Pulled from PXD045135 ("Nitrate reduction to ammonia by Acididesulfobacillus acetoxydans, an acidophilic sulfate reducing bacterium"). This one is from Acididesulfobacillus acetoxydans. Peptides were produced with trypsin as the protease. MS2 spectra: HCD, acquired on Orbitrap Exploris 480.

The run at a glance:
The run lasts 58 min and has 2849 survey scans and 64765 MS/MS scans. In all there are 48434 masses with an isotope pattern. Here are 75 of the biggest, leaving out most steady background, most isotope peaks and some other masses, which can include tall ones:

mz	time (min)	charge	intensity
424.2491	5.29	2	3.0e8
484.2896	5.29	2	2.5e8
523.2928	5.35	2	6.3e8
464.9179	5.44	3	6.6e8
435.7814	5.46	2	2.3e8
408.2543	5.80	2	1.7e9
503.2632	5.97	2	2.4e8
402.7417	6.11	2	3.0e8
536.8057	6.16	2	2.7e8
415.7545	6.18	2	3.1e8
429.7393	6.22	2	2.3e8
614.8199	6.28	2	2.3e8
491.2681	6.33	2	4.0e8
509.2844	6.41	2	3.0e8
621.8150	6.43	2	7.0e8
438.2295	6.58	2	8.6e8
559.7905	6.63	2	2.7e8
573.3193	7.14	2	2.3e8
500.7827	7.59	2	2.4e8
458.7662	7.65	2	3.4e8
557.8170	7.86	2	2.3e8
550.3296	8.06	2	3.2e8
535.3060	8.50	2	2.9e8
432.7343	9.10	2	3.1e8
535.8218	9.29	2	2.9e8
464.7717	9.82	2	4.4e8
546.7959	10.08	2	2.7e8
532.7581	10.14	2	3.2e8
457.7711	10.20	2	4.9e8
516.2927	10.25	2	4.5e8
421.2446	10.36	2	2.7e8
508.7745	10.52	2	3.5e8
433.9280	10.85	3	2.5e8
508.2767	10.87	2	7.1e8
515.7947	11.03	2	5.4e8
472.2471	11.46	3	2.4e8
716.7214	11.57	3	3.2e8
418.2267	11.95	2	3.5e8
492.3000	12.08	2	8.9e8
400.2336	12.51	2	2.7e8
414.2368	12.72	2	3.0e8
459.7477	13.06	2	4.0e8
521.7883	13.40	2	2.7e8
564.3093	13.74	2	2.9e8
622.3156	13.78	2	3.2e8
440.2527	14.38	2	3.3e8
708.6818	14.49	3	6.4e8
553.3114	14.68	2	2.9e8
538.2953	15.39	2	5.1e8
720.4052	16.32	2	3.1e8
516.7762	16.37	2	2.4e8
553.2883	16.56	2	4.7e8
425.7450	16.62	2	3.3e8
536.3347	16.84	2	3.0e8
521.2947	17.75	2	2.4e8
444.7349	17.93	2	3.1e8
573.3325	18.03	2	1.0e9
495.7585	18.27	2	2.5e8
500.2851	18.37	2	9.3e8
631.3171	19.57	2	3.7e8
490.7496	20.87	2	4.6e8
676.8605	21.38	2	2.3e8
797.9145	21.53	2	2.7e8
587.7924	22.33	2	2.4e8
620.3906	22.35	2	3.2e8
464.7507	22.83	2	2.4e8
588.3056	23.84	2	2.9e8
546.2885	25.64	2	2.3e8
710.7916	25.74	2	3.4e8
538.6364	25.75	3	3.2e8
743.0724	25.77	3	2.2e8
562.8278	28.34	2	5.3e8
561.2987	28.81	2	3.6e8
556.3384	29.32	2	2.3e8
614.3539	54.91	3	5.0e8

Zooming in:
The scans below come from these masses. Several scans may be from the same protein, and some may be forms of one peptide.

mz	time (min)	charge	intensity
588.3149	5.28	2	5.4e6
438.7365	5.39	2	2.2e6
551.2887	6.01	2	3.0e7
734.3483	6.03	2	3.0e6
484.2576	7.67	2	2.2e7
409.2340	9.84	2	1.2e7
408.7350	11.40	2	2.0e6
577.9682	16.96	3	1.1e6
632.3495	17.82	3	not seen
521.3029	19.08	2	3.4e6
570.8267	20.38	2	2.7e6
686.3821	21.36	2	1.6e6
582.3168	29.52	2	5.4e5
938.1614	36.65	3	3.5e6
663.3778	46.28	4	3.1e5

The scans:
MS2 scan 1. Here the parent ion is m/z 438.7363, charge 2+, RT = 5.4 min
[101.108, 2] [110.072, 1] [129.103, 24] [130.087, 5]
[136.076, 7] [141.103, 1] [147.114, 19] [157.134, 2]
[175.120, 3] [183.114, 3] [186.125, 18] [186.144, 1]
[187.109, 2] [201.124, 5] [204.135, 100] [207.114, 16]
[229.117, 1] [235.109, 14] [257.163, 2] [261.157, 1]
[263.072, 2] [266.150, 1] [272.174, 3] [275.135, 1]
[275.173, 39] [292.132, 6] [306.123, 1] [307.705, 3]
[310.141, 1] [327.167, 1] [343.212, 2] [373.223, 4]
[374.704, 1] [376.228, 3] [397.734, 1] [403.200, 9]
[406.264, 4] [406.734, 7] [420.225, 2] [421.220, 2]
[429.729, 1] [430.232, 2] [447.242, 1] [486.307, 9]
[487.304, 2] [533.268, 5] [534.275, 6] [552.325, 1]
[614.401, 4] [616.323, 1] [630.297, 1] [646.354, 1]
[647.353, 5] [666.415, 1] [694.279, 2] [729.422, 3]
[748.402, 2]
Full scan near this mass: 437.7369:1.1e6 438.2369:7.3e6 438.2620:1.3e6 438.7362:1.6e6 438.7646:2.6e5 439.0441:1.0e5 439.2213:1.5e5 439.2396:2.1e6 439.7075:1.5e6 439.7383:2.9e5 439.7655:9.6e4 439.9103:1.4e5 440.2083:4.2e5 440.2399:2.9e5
Match: M(+15.99)DKLTPR, 90%
Marked peaks: y4+ 486.307, prec-CH4SO++ 406.734, y5+ 614.401, y3+ 373.223, y5++ 307.705, y1+ 175.120, y2+ 272.174, immonium K 101.108, b2+ 263.072, prec-H2O++ 429.729, b3-CH4SO+ 327.167

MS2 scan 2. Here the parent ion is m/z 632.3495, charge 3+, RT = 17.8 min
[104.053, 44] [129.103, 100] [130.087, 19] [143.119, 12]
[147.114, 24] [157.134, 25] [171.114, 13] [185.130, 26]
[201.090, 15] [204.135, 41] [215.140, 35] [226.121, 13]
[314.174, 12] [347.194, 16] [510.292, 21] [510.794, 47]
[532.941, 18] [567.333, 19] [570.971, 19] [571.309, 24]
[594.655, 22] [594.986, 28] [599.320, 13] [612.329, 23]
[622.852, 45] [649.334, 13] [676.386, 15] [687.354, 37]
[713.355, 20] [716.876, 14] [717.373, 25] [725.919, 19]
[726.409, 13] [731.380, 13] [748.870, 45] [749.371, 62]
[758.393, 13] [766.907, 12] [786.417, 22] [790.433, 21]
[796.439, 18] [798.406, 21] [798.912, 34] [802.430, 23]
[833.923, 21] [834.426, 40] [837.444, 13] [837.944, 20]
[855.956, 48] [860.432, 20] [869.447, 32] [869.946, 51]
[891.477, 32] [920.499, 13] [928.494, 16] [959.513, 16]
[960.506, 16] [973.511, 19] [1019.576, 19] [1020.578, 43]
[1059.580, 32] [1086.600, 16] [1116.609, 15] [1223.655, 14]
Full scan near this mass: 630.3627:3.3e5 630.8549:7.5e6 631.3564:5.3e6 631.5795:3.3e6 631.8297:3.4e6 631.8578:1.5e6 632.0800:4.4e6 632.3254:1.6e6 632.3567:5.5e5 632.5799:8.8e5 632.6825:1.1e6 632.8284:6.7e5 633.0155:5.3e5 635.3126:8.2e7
Match: LAMEVKHILENNKAER, 99%
Marked peaks: y14++ 855.956, immonium M 104.053, y15++ 891.477, y15+++ iso1 594.986, b2+ 185.130, a2+ 157.134, y14+++ iso1 571.309, y10++ 612.329, y15+++ 594.655, y13++ 790.433, y7+ 860.432, y8+ 973.511, y12++ 725.919, y14+++ 570.971, b14++ 796.439, y9+ 1086.600, y11++ 676.386, y10+ 1223.655, y6+ 731.380, y5-H2O+ 599.320

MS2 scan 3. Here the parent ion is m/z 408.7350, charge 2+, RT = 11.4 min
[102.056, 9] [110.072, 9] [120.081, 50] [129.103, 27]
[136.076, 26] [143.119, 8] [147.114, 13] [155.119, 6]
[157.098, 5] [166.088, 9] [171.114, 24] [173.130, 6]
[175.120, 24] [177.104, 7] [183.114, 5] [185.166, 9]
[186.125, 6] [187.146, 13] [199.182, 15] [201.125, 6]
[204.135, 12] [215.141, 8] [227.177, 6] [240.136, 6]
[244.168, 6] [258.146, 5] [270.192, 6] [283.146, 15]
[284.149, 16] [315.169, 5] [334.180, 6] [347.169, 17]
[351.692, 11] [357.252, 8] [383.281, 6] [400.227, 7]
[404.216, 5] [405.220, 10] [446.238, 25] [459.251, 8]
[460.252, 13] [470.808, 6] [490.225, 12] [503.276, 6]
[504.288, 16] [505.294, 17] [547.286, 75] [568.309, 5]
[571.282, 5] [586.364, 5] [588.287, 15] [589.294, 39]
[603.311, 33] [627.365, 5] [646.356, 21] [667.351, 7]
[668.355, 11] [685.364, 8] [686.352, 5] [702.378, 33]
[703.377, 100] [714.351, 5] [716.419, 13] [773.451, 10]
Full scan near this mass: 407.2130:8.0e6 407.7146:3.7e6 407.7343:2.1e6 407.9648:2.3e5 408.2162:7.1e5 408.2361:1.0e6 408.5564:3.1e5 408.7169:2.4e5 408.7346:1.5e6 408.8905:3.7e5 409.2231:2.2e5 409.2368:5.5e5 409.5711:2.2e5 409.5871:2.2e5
Match: IGVTVGDR, 99%
Marked peaks: y7+ 703.377, y5+ 547.286, y4+ 446.238, y1+ 175.120, b2+ 171.114, y6+ 646.356, y3+ 347.169, y7-H2O+ 685.364, a2+ 143.119, int GVT-H2O 240.136, y7-NH3+ 686.352, int GVT 258.146, y6-NH3++ 315.169

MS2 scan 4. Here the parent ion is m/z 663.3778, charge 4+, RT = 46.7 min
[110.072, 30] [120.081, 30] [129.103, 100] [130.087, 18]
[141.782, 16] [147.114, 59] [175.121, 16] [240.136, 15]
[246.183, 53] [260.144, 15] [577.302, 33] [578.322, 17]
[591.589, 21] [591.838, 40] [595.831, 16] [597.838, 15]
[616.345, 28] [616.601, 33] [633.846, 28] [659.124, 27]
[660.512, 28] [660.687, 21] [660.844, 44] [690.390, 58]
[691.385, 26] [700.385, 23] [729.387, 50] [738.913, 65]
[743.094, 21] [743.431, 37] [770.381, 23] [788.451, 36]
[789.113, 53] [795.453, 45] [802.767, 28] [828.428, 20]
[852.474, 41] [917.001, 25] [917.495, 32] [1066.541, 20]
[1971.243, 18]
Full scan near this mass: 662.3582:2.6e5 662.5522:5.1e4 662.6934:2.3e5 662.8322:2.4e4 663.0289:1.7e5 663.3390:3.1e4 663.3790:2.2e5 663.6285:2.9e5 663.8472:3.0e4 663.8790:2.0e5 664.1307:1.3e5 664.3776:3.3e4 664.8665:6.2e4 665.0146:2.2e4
Match: STVHKDVTERLPLINEKLAMEVK, 90%
Marked peaks: y1-H2O+ 129.103, b13++ 738.913, y1+ 147.114, y6+ 690.390, y2+ 246.183, b14++ 795.453, b15++ 852.474, y20++++ iso1 591.838, y20+++ 788.451, y5+ 577.302, b16++ iso1 917.495, immonium H 110.072, b11++ 633.846, prec-NH3++++ 659.124, b16++ 917.001, y20++++ 591.589, y1-NH3+ 130.087

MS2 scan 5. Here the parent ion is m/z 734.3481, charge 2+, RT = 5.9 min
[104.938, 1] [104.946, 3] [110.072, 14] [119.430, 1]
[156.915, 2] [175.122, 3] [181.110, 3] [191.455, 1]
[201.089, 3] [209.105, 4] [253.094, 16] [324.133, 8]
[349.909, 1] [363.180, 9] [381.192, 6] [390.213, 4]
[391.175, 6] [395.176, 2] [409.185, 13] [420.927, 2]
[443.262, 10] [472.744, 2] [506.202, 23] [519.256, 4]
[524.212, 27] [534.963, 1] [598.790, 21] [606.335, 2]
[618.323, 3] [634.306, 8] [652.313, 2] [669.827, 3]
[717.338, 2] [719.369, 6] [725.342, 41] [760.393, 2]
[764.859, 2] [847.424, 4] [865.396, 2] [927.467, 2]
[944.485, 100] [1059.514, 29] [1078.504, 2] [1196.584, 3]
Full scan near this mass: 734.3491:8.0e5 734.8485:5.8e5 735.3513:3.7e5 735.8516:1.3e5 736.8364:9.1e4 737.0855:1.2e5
Match: EAAHDPQTVENTR, 99%
Marked peaks: y8+ 944.485, prec-H2O++ 725.342, y9+ 1059.514, b5+ 524.212, b5-H2O+ 506.202, y10++ 598.790, int HD 253.094, immonium H 110.072, b4+ 409.185, y11++ 634.306, int AHD 324.133, y6+ 719.369, b4-H2O+ 391.175, a4+ 381.192, int AH 209.105, y4+ 519.256, y3+ 390.213, y7+ 847.424, y5+ 618.323, b2+ 201.089, y10+ 1196.584, int AH-CO 181.110, y12++ 669.827, y1+ 175.122, y8-NH3+ 927.467, y8++ 472.744, b10+ 1078.504

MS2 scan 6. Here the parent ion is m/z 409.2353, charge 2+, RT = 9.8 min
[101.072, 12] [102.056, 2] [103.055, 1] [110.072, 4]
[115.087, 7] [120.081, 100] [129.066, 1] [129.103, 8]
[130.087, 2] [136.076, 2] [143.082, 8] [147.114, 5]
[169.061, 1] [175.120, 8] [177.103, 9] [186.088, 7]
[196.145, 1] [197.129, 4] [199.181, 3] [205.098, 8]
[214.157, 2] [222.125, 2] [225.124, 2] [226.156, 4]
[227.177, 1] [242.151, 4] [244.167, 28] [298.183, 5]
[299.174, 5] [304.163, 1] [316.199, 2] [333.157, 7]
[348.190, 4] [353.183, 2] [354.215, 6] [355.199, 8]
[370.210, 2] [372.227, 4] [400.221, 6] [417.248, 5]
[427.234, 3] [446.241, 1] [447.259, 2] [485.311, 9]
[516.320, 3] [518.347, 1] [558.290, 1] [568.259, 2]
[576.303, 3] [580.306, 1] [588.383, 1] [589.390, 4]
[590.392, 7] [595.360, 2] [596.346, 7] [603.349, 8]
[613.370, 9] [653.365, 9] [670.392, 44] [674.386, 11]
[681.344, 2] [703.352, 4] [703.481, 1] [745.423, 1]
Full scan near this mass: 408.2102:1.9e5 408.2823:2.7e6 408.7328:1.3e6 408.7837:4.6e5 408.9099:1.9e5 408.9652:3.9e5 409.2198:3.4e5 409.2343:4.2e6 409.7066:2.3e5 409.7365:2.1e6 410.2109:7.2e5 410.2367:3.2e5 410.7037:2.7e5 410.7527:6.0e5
Match: FGQIQPK, 99%
Marked peaks: immonium F 120.081, y6+ 670.392, y2+ 244.167, immonium Q 101.072, y6-NH3+ 653.365, y4+ 485.311, y5+ 613.370, a2+ 177.103, y3-NH3+ 355.199, y1-H2O+ 129.103, b2+ 205.098, int GQ 186.088, b3+ 333.157, y5-NH3+ 596.346, y3-H2O+ 354.215, y1+ 147.114, int GQI 299.174, int QI 242.151, y3+ 372.227, y2-H2O+ 226.156, int GQIQ 427.234, y1-NH3+ 130.087, int QIQ 370.210, int QI-CO 214.157, b4+ 446.241

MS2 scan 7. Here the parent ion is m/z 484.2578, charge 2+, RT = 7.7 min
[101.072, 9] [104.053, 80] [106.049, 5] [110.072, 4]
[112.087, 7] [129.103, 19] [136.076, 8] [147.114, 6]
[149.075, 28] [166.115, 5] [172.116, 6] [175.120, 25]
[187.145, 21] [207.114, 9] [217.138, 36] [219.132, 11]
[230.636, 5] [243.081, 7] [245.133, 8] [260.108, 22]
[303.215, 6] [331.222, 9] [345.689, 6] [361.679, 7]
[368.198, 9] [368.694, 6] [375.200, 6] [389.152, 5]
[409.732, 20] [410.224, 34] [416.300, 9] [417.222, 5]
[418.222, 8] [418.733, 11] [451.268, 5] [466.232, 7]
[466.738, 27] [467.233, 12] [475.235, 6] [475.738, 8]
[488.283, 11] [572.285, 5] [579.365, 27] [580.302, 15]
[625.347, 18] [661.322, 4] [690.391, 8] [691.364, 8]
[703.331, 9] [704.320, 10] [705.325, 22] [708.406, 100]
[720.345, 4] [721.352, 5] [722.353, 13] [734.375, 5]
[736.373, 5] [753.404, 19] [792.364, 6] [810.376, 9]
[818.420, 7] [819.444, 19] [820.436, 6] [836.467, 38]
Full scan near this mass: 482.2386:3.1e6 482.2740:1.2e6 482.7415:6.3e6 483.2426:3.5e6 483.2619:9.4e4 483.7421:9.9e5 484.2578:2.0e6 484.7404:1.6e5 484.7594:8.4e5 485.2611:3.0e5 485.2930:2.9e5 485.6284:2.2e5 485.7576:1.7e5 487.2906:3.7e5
Match: MQEYIRK, 99%
Marked peaks: y5+ 708.406, immonium M 104.053, y6+ 836.467, y6-NH3++ 410.224, y4+ 579.365, b2+ 260.108, y6-H2O++ 409.732, y6-NH3+ 819.444, y1-H2O+ 129.103, y6++ 418.733, immonium Q 101.072, y3+ 416.300, y5-H2O+ 690.391, immonium Y 136.076, immonium R-NH3 112.087, b2-NH3+ 243.081, y1+ 147.114, y2+ 303.215, b3+ 389.152

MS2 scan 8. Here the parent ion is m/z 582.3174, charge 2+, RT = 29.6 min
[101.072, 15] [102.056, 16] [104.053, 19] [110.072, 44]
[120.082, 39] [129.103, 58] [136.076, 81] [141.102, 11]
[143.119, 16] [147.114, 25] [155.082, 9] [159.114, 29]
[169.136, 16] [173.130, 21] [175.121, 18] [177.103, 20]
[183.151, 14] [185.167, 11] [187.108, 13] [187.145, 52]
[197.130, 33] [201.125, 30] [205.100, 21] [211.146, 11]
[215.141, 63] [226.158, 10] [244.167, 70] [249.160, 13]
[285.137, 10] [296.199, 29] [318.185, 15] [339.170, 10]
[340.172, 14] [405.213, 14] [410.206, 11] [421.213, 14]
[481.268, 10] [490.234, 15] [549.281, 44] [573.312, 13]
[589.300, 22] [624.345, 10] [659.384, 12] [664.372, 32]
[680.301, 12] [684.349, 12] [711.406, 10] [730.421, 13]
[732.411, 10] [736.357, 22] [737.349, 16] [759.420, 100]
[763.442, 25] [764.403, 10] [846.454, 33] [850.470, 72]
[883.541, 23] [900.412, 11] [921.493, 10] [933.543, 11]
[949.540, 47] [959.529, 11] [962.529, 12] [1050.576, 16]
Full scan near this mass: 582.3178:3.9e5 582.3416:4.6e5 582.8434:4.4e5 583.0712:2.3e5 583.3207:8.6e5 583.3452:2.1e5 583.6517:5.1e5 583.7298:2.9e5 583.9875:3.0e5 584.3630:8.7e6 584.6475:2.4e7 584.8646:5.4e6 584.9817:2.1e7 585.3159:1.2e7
Match: GFLSPLPGYGR, 99%
Marked peaks: y7+ 759.420, immonium Y 136.076, y5+ 549.281, immonium F 120.082, y8+ 846.454, b2+ 205.100, a2+ 177.103, y1+ 175.121, b3+ 318.185, b4+ 405.213, prec-H2O++ 573.312, y9+ 959.529

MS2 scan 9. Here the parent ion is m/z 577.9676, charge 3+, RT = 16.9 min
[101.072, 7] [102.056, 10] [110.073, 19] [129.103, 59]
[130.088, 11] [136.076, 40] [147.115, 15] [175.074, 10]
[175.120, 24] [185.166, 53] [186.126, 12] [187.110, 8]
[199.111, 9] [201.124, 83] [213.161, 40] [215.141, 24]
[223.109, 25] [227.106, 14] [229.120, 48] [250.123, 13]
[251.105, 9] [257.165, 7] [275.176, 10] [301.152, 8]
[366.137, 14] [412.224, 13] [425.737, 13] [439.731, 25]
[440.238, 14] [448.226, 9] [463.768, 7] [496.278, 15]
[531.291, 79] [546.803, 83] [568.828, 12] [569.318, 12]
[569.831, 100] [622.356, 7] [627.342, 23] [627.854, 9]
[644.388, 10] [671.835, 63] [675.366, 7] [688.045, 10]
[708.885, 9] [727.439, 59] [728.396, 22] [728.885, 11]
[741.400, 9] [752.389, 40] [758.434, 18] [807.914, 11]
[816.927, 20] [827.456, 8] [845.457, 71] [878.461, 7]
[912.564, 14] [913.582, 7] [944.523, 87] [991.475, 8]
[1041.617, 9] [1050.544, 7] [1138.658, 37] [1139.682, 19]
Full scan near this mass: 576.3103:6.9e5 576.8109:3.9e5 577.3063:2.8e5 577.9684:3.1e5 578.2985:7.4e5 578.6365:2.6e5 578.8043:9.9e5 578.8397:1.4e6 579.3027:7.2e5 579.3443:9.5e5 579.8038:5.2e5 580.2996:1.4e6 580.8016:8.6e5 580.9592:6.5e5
Match: VESYDPEGKPLLEQK, 99%
Marked peaks: y10++ 569.831, a2+ 201.124, y1-H2O+ 129.103, y6+ 727.439, b2+ 229.120, y13++ 752.389, immonium Y 136.076, y10+ 1138.658, y11++ 627.342, y14++ 816.927, y1+ 147.115, y8+ 912.564, int PEGK 412.224, y14-H2O++ 807.914, y1-NH3+ 130.088, immonium E 102.056, y2+ 275.176, y9+ 1041.617, y12++ 708.885, y2-H2O+ 257.165, immonium Q 101.072

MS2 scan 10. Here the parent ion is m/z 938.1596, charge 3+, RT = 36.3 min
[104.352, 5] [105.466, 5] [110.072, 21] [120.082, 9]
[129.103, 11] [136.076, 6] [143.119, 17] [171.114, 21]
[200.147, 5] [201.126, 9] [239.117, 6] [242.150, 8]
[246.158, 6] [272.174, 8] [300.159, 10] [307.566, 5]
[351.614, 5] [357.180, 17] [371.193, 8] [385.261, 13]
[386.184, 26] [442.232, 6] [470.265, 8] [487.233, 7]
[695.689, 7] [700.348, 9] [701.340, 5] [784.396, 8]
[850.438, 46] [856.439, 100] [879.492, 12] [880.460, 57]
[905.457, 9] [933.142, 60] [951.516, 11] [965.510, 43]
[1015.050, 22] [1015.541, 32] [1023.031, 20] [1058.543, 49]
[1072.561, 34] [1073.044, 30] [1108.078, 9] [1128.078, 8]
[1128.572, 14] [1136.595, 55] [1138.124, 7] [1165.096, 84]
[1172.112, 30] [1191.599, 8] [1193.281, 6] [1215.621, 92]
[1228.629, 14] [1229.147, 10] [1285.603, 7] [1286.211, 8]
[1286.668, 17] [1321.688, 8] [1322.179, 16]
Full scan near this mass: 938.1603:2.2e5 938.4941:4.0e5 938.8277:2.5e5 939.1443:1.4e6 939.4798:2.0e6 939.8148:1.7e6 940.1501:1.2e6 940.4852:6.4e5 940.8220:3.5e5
Match: AVADLAQDVGIPSLRDYGITEQDIPR, 90%
Marked peaks: y15++ 880.460, y20++ 1136.595, y17++ 965.510, y19++ 1072.561, y21++ 1172.112, y18++ 1015.050, b2+ 171.114, a2+ 143.119, b4+ 357.180, y24++ iso1 1322.179, y20-NH3++ iso1 1128.572, y3+ 385.261, int ADL 300.159, y24++ 1321.688, y2+ 272.174, y10+ 1191.599, int ADLA 371.193, y20-NH3++ 1128.078, b3+ 242.150, b5+ 470.265, b8+ 784.396, immonium Y 136.076

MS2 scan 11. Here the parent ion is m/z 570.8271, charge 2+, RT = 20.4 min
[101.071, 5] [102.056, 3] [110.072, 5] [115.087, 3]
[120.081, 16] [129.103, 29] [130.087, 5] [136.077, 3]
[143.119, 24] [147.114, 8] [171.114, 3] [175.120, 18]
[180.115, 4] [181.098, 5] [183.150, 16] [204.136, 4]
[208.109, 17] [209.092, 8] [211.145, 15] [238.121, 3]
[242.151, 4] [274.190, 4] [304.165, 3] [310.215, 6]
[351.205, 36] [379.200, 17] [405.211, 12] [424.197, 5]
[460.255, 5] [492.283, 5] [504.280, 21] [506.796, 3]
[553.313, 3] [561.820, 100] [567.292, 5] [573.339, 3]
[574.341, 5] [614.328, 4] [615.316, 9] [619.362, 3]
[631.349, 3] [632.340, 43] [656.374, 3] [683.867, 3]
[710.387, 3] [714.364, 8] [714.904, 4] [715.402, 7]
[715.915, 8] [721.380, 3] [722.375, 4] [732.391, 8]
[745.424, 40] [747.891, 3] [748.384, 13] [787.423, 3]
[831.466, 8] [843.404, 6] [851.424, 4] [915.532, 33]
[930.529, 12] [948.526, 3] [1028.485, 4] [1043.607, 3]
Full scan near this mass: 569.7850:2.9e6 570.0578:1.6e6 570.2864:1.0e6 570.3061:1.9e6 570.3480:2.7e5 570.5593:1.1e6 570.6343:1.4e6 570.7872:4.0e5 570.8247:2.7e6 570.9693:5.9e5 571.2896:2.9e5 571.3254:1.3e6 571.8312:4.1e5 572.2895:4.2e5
Match: QPGLLQVTER, 99%
Marked peaks: prec-H2O++ 561.820, y5+ 632.340, y6+ 745.424, y8+ 915.532, int GL-CO 143.119, y4+ 504.280, y1+ 175.120, b2-H2O+ 208.109, b4-NH3+ 379.200, y3+ 405.211, y5-NH3+ 615.316, b2-NH3+ 209.092, a1+ 101.071, b5-NH3+ 492.283, y5-H2O+ 614.328, int LQ 242.151, y9++ 506.796, y2+ 304.165, immonium E 102.056, b9-H2O+ 948.526, b6-H2O+ 619.362, int GL 171.114

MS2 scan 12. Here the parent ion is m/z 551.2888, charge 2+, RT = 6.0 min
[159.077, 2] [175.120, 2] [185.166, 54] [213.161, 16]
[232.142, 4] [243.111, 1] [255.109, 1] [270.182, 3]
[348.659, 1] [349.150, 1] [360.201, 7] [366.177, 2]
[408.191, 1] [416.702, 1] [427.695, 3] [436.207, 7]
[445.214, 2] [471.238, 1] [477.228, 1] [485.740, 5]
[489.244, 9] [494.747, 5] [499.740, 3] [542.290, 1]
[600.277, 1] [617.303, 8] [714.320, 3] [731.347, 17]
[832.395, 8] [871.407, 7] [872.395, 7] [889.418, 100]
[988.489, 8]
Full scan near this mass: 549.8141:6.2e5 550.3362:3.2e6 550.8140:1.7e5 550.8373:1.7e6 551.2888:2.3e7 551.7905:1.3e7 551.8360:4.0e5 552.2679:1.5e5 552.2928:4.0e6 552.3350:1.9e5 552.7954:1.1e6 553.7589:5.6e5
Match: LVGTNQEQGR, 99%
Marked peaks: y8+ 889.418, a2+ 185.166, y6+ 731.347, b2+ 213.161, y4+ 489.244, y7+ 832.395, y5+ 617.303, y9+ 988.489, y8-H2O+ 871.407, y3+ 360.201, y8-H2O++ 436.207, y8-NH3+ 872.395, y9++ 494.747, y9-H2O++ 485.740, y2+ 232.142, b3+ 270.182, y6-NH3+ 714.320, y8++ 445.214, y6++ 366.177, y1+ 175.120, int GT 159.077, y5-NH3+ 600.277, y7++ 416.702, y7-NH3++ 408.191, int NQ 243.111, y4-H2O+ 471.238

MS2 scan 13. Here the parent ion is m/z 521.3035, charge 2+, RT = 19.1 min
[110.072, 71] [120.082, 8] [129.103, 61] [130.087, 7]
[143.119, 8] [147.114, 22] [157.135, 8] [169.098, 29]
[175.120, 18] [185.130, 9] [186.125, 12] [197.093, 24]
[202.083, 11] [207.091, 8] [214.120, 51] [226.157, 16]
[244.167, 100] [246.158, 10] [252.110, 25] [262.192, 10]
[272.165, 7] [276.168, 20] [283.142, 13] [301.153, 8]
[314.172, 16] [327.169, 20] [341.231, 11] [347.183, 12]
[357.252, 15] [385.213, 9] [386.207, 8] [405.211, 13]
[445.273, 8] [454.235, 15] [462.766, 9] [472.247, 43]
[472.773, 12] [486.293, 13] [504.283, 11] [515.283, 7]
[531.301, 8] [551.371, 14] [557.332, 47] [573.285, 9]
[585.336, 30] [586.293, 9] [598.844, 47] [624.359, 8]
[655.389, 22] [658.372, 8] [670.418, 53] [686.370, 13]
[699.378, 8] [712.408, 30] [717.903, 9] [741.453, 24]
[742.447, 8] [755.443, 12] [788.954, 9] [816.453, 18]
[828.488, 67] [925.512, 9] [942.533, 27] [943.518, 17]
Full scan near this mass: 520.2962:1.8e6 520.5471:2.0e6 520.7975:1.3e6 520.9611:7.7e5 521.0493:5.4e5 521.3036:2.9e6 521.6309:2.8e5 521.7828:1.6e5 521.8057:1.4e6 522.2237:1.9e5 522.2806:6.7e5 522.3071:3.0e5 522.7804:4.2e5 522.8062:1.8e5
Match: VNSALAEIPK, 99%
Marked peaks: y2+ 244.167, y8+ 828.488, y1-H2O+ 129.103, y6+ 670.418, b2+ 214.120, y5+ 557.332, y9+ 942.533, b2-NH3+ 197.093, y7+ 741.453, y1+ 147.114, y2-H2O+ 226.157, int LAE 314.172, y3+ 357.252, y4+ 486.293, b3-H2O+ 283.142, a2+ 186.125, y9-H2O++ 462.766, int ALAE 385.213, y9-NH3+ 925.512, b3+ 301.153, int NSAL 386.207, y1-NH3+ 130.087
Probably co-isolated: ALRPLPEKFHGLTNVETR/4 at m/z 520.30, with y1+ 175.120, b2+ 185.130, y2+ 276.168, b3+ 341.231, y3+ 405.211, y4+ 504.283, b5+ 551.371

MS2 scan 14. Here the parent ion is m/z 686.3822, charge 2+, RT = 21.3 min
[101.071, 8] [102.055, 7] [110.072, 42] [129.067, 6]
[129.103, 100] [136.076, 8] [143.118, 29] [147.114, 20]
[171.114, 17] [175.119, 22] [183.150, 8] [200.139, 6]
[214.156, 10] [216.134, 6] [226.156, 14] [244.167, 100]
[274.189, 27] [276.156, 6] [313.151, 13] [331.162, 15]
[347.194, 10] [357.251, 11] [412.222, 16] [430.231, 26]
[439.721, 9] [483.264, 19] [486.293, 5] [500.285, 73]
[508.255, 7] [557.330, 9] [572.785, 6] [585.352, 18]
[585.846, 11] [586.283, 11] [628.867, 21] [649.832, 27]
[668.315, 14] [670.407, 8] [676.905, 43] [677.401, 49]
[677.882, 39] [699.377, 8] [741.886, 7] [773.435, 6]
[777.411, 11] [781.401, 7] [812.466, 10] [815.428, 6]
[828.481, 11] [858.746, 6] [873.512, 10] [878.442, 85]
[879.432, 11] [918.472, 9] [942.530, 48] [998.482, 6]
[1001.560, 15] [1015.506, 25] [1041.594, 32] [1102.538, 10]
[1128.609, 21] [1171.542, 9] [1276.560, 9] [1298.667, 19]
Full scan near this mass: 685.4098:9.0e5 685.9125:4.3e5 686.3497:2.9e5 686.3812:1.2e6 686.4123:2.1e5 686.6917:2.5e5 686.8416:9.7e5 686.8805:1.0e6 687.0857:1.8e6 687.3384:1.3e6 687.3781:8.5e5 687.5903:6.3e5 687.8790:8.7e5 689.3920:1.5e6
Relative to scan 13, this peptide measures about 330.16 Da heavier. Shared peaks include that scan's y1+, y2+, y3+, y4+, y5+, y6+, y8+ and y9+.
Match: DSKVNSALAEIPK, 99%
Marked peaks: y1-H2O+ 129.103, y2+ 244.167, y9+ 942.530, y10+ 1041.594, b4+ 430.231, b10+ 1015.506, y12++ 628.867, y1+ 147.114, y11++ 585.352, b4-H2O+ 412.222, b3+ 331.162, y2-H2O+ 226.156, b3-H2O+ 313.151, y3+ 357.251, y8+ 828.481, y5+ 557.330, y6+ 670.407, b10++ 508.255, immonium E 102.055, b8+ 815.428, b10-NH3+ 998.482, y4+ 486.293

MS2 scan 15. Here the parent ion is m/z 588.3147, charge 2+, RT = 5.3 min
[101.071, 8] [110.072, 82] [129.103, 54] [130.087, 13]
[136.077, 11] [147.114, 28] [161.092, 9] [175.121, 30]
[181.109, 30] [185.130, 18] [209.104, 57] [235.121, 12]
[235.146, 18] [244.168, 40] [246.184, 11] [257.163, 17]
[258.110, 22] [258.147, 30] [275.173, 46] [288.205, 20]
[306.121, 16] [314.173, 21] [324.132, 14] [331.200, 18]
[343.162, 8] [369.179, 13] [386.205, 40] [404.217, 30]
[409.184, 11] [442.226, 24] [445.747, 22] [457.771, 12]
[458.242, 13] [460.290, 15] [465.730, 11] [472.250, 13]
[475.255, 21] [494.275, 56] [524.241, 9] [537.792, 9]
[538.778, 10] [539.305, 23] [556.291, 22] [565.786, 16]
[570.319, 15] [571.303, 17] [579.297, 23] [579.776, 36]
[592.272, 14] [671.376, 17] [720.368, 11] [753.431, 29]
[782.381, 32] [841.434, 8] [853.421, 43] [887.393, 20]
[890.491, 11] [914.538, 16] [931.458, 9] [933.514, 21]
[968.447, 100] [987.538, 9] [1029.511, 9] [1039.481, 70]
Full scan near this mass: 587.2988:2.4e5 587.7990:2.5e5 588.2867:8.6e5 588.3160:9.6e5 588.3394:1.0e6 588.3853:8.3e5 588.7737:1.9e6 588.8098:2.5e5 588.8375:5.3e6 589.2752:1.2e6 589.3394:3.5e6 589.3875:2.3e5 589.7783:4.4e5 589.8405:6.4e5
Match: TSPHHQELVK, 99%
Marked peaks: immonium H 110.072, y8++ 494.275, y1-H2O+ 129.103, a3+ 258.147, y6+ 753.431, y1+ 147.114, y7++ 445.747, y1-NH3+ 130.087, y2+ 246.184, b7++ 409.184, b8++ 465.730, y7+ 890.491, a2+ 161.092, y8+ 987.538, y9++ 537.792, b9+ 1029.511, immonium Q 101.071

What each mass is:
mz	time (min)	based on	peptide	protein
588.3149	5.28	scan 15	TSPHHQELVK	sucC
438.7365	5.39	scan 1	M(+15.99)DKLTPR	Uroporphyrinogen decarboxylase (A0A8S0VWI6)
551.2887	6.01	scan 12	LVGTNQEQGR	sucC
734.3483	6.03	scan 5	EAAHDPQTVENTR	Alcohol dehydrogenase (A0A8S0X475)
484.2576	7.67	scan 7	MQEYIRK	Sporulation transcriptional regulator SpoIIID (A0A8S0X326)
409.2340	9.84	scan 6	FGQIQPK	Acetoacetate-CoA ligase/acetate-CoA ligase (A0A8S0WDS1)
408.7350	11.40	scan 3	IGVTVGDR	Acetoacetate-CoA ligase/acetate-CoA ligase (A0A8S0WDS1)
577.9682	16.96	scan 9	VESYDPEGKPLLEQK	Acetoacetate-CoA ligase/acetate-CoA ligase (A0A8S0WDS1)
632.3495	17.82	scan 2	LAMEVKHILENNKAER	Sporulation transcriptional regulator SpoIIID (A0A8S0X326)
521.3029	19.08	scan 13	VNSALAEIPK	Acetoacetate-CoA ligase/acetate-CoA ligase (A0A8S0WDS1)
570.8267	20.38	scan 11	QPGLLQVTER	sucC
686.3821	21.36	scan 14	DSKVNSALAEIPK	Acetoacetate-CoA ligase/acetate-CoA ligase (A0A8S0WDS1)
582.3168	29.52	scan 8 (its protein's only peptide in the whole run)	GFLSPLPGYGR	DUF5320 domain-containing protein (A0A8S0W841) (rests on one peptide)
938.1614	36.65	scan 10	AVADLAQDVGIPSLRDYGITEQDIPR	Alcohol dehydrogenase (A0A8S0X475)
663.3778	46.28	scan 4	STVHKDVTERLPLINEKLAMEVK	Sporulation transcriptional regulator SpoIIID (A0A8S0X326)

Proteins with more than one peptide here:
- Scans 2, 4 and 7: 3 peptides of Sporulation transcriptional regulator SpoIIID (DEACI_0347, A0A8S0X326). These scans cover residues 1-7 and 35-67 of its 82 residues.
- Scans 3, 6, 9, 13 and 14: 5 peptides of Acetoacetate-CoA ligase/acetate-CoA ligase (DEACI_0118, A0A8S0WDS1). These scans cover residues 134-141, 182-188, 230-242 and 532-546 of its 735 residues.
- Scans 5 and 10: 2 peptides of Alcohol dehydrogenase (DEACI_1273, A0A8S0X475). These scans cover residues 335-360 and 364-376 of its 392 residues.
- Scans 11, 12 and 15: 3 peptides of Succinate--CoA ligase [ADP-forming] subunit beta (sucC, A0A8S0WFY4). These scans cover residues 161-170, 216-225 and 335-344 of its 371 residues.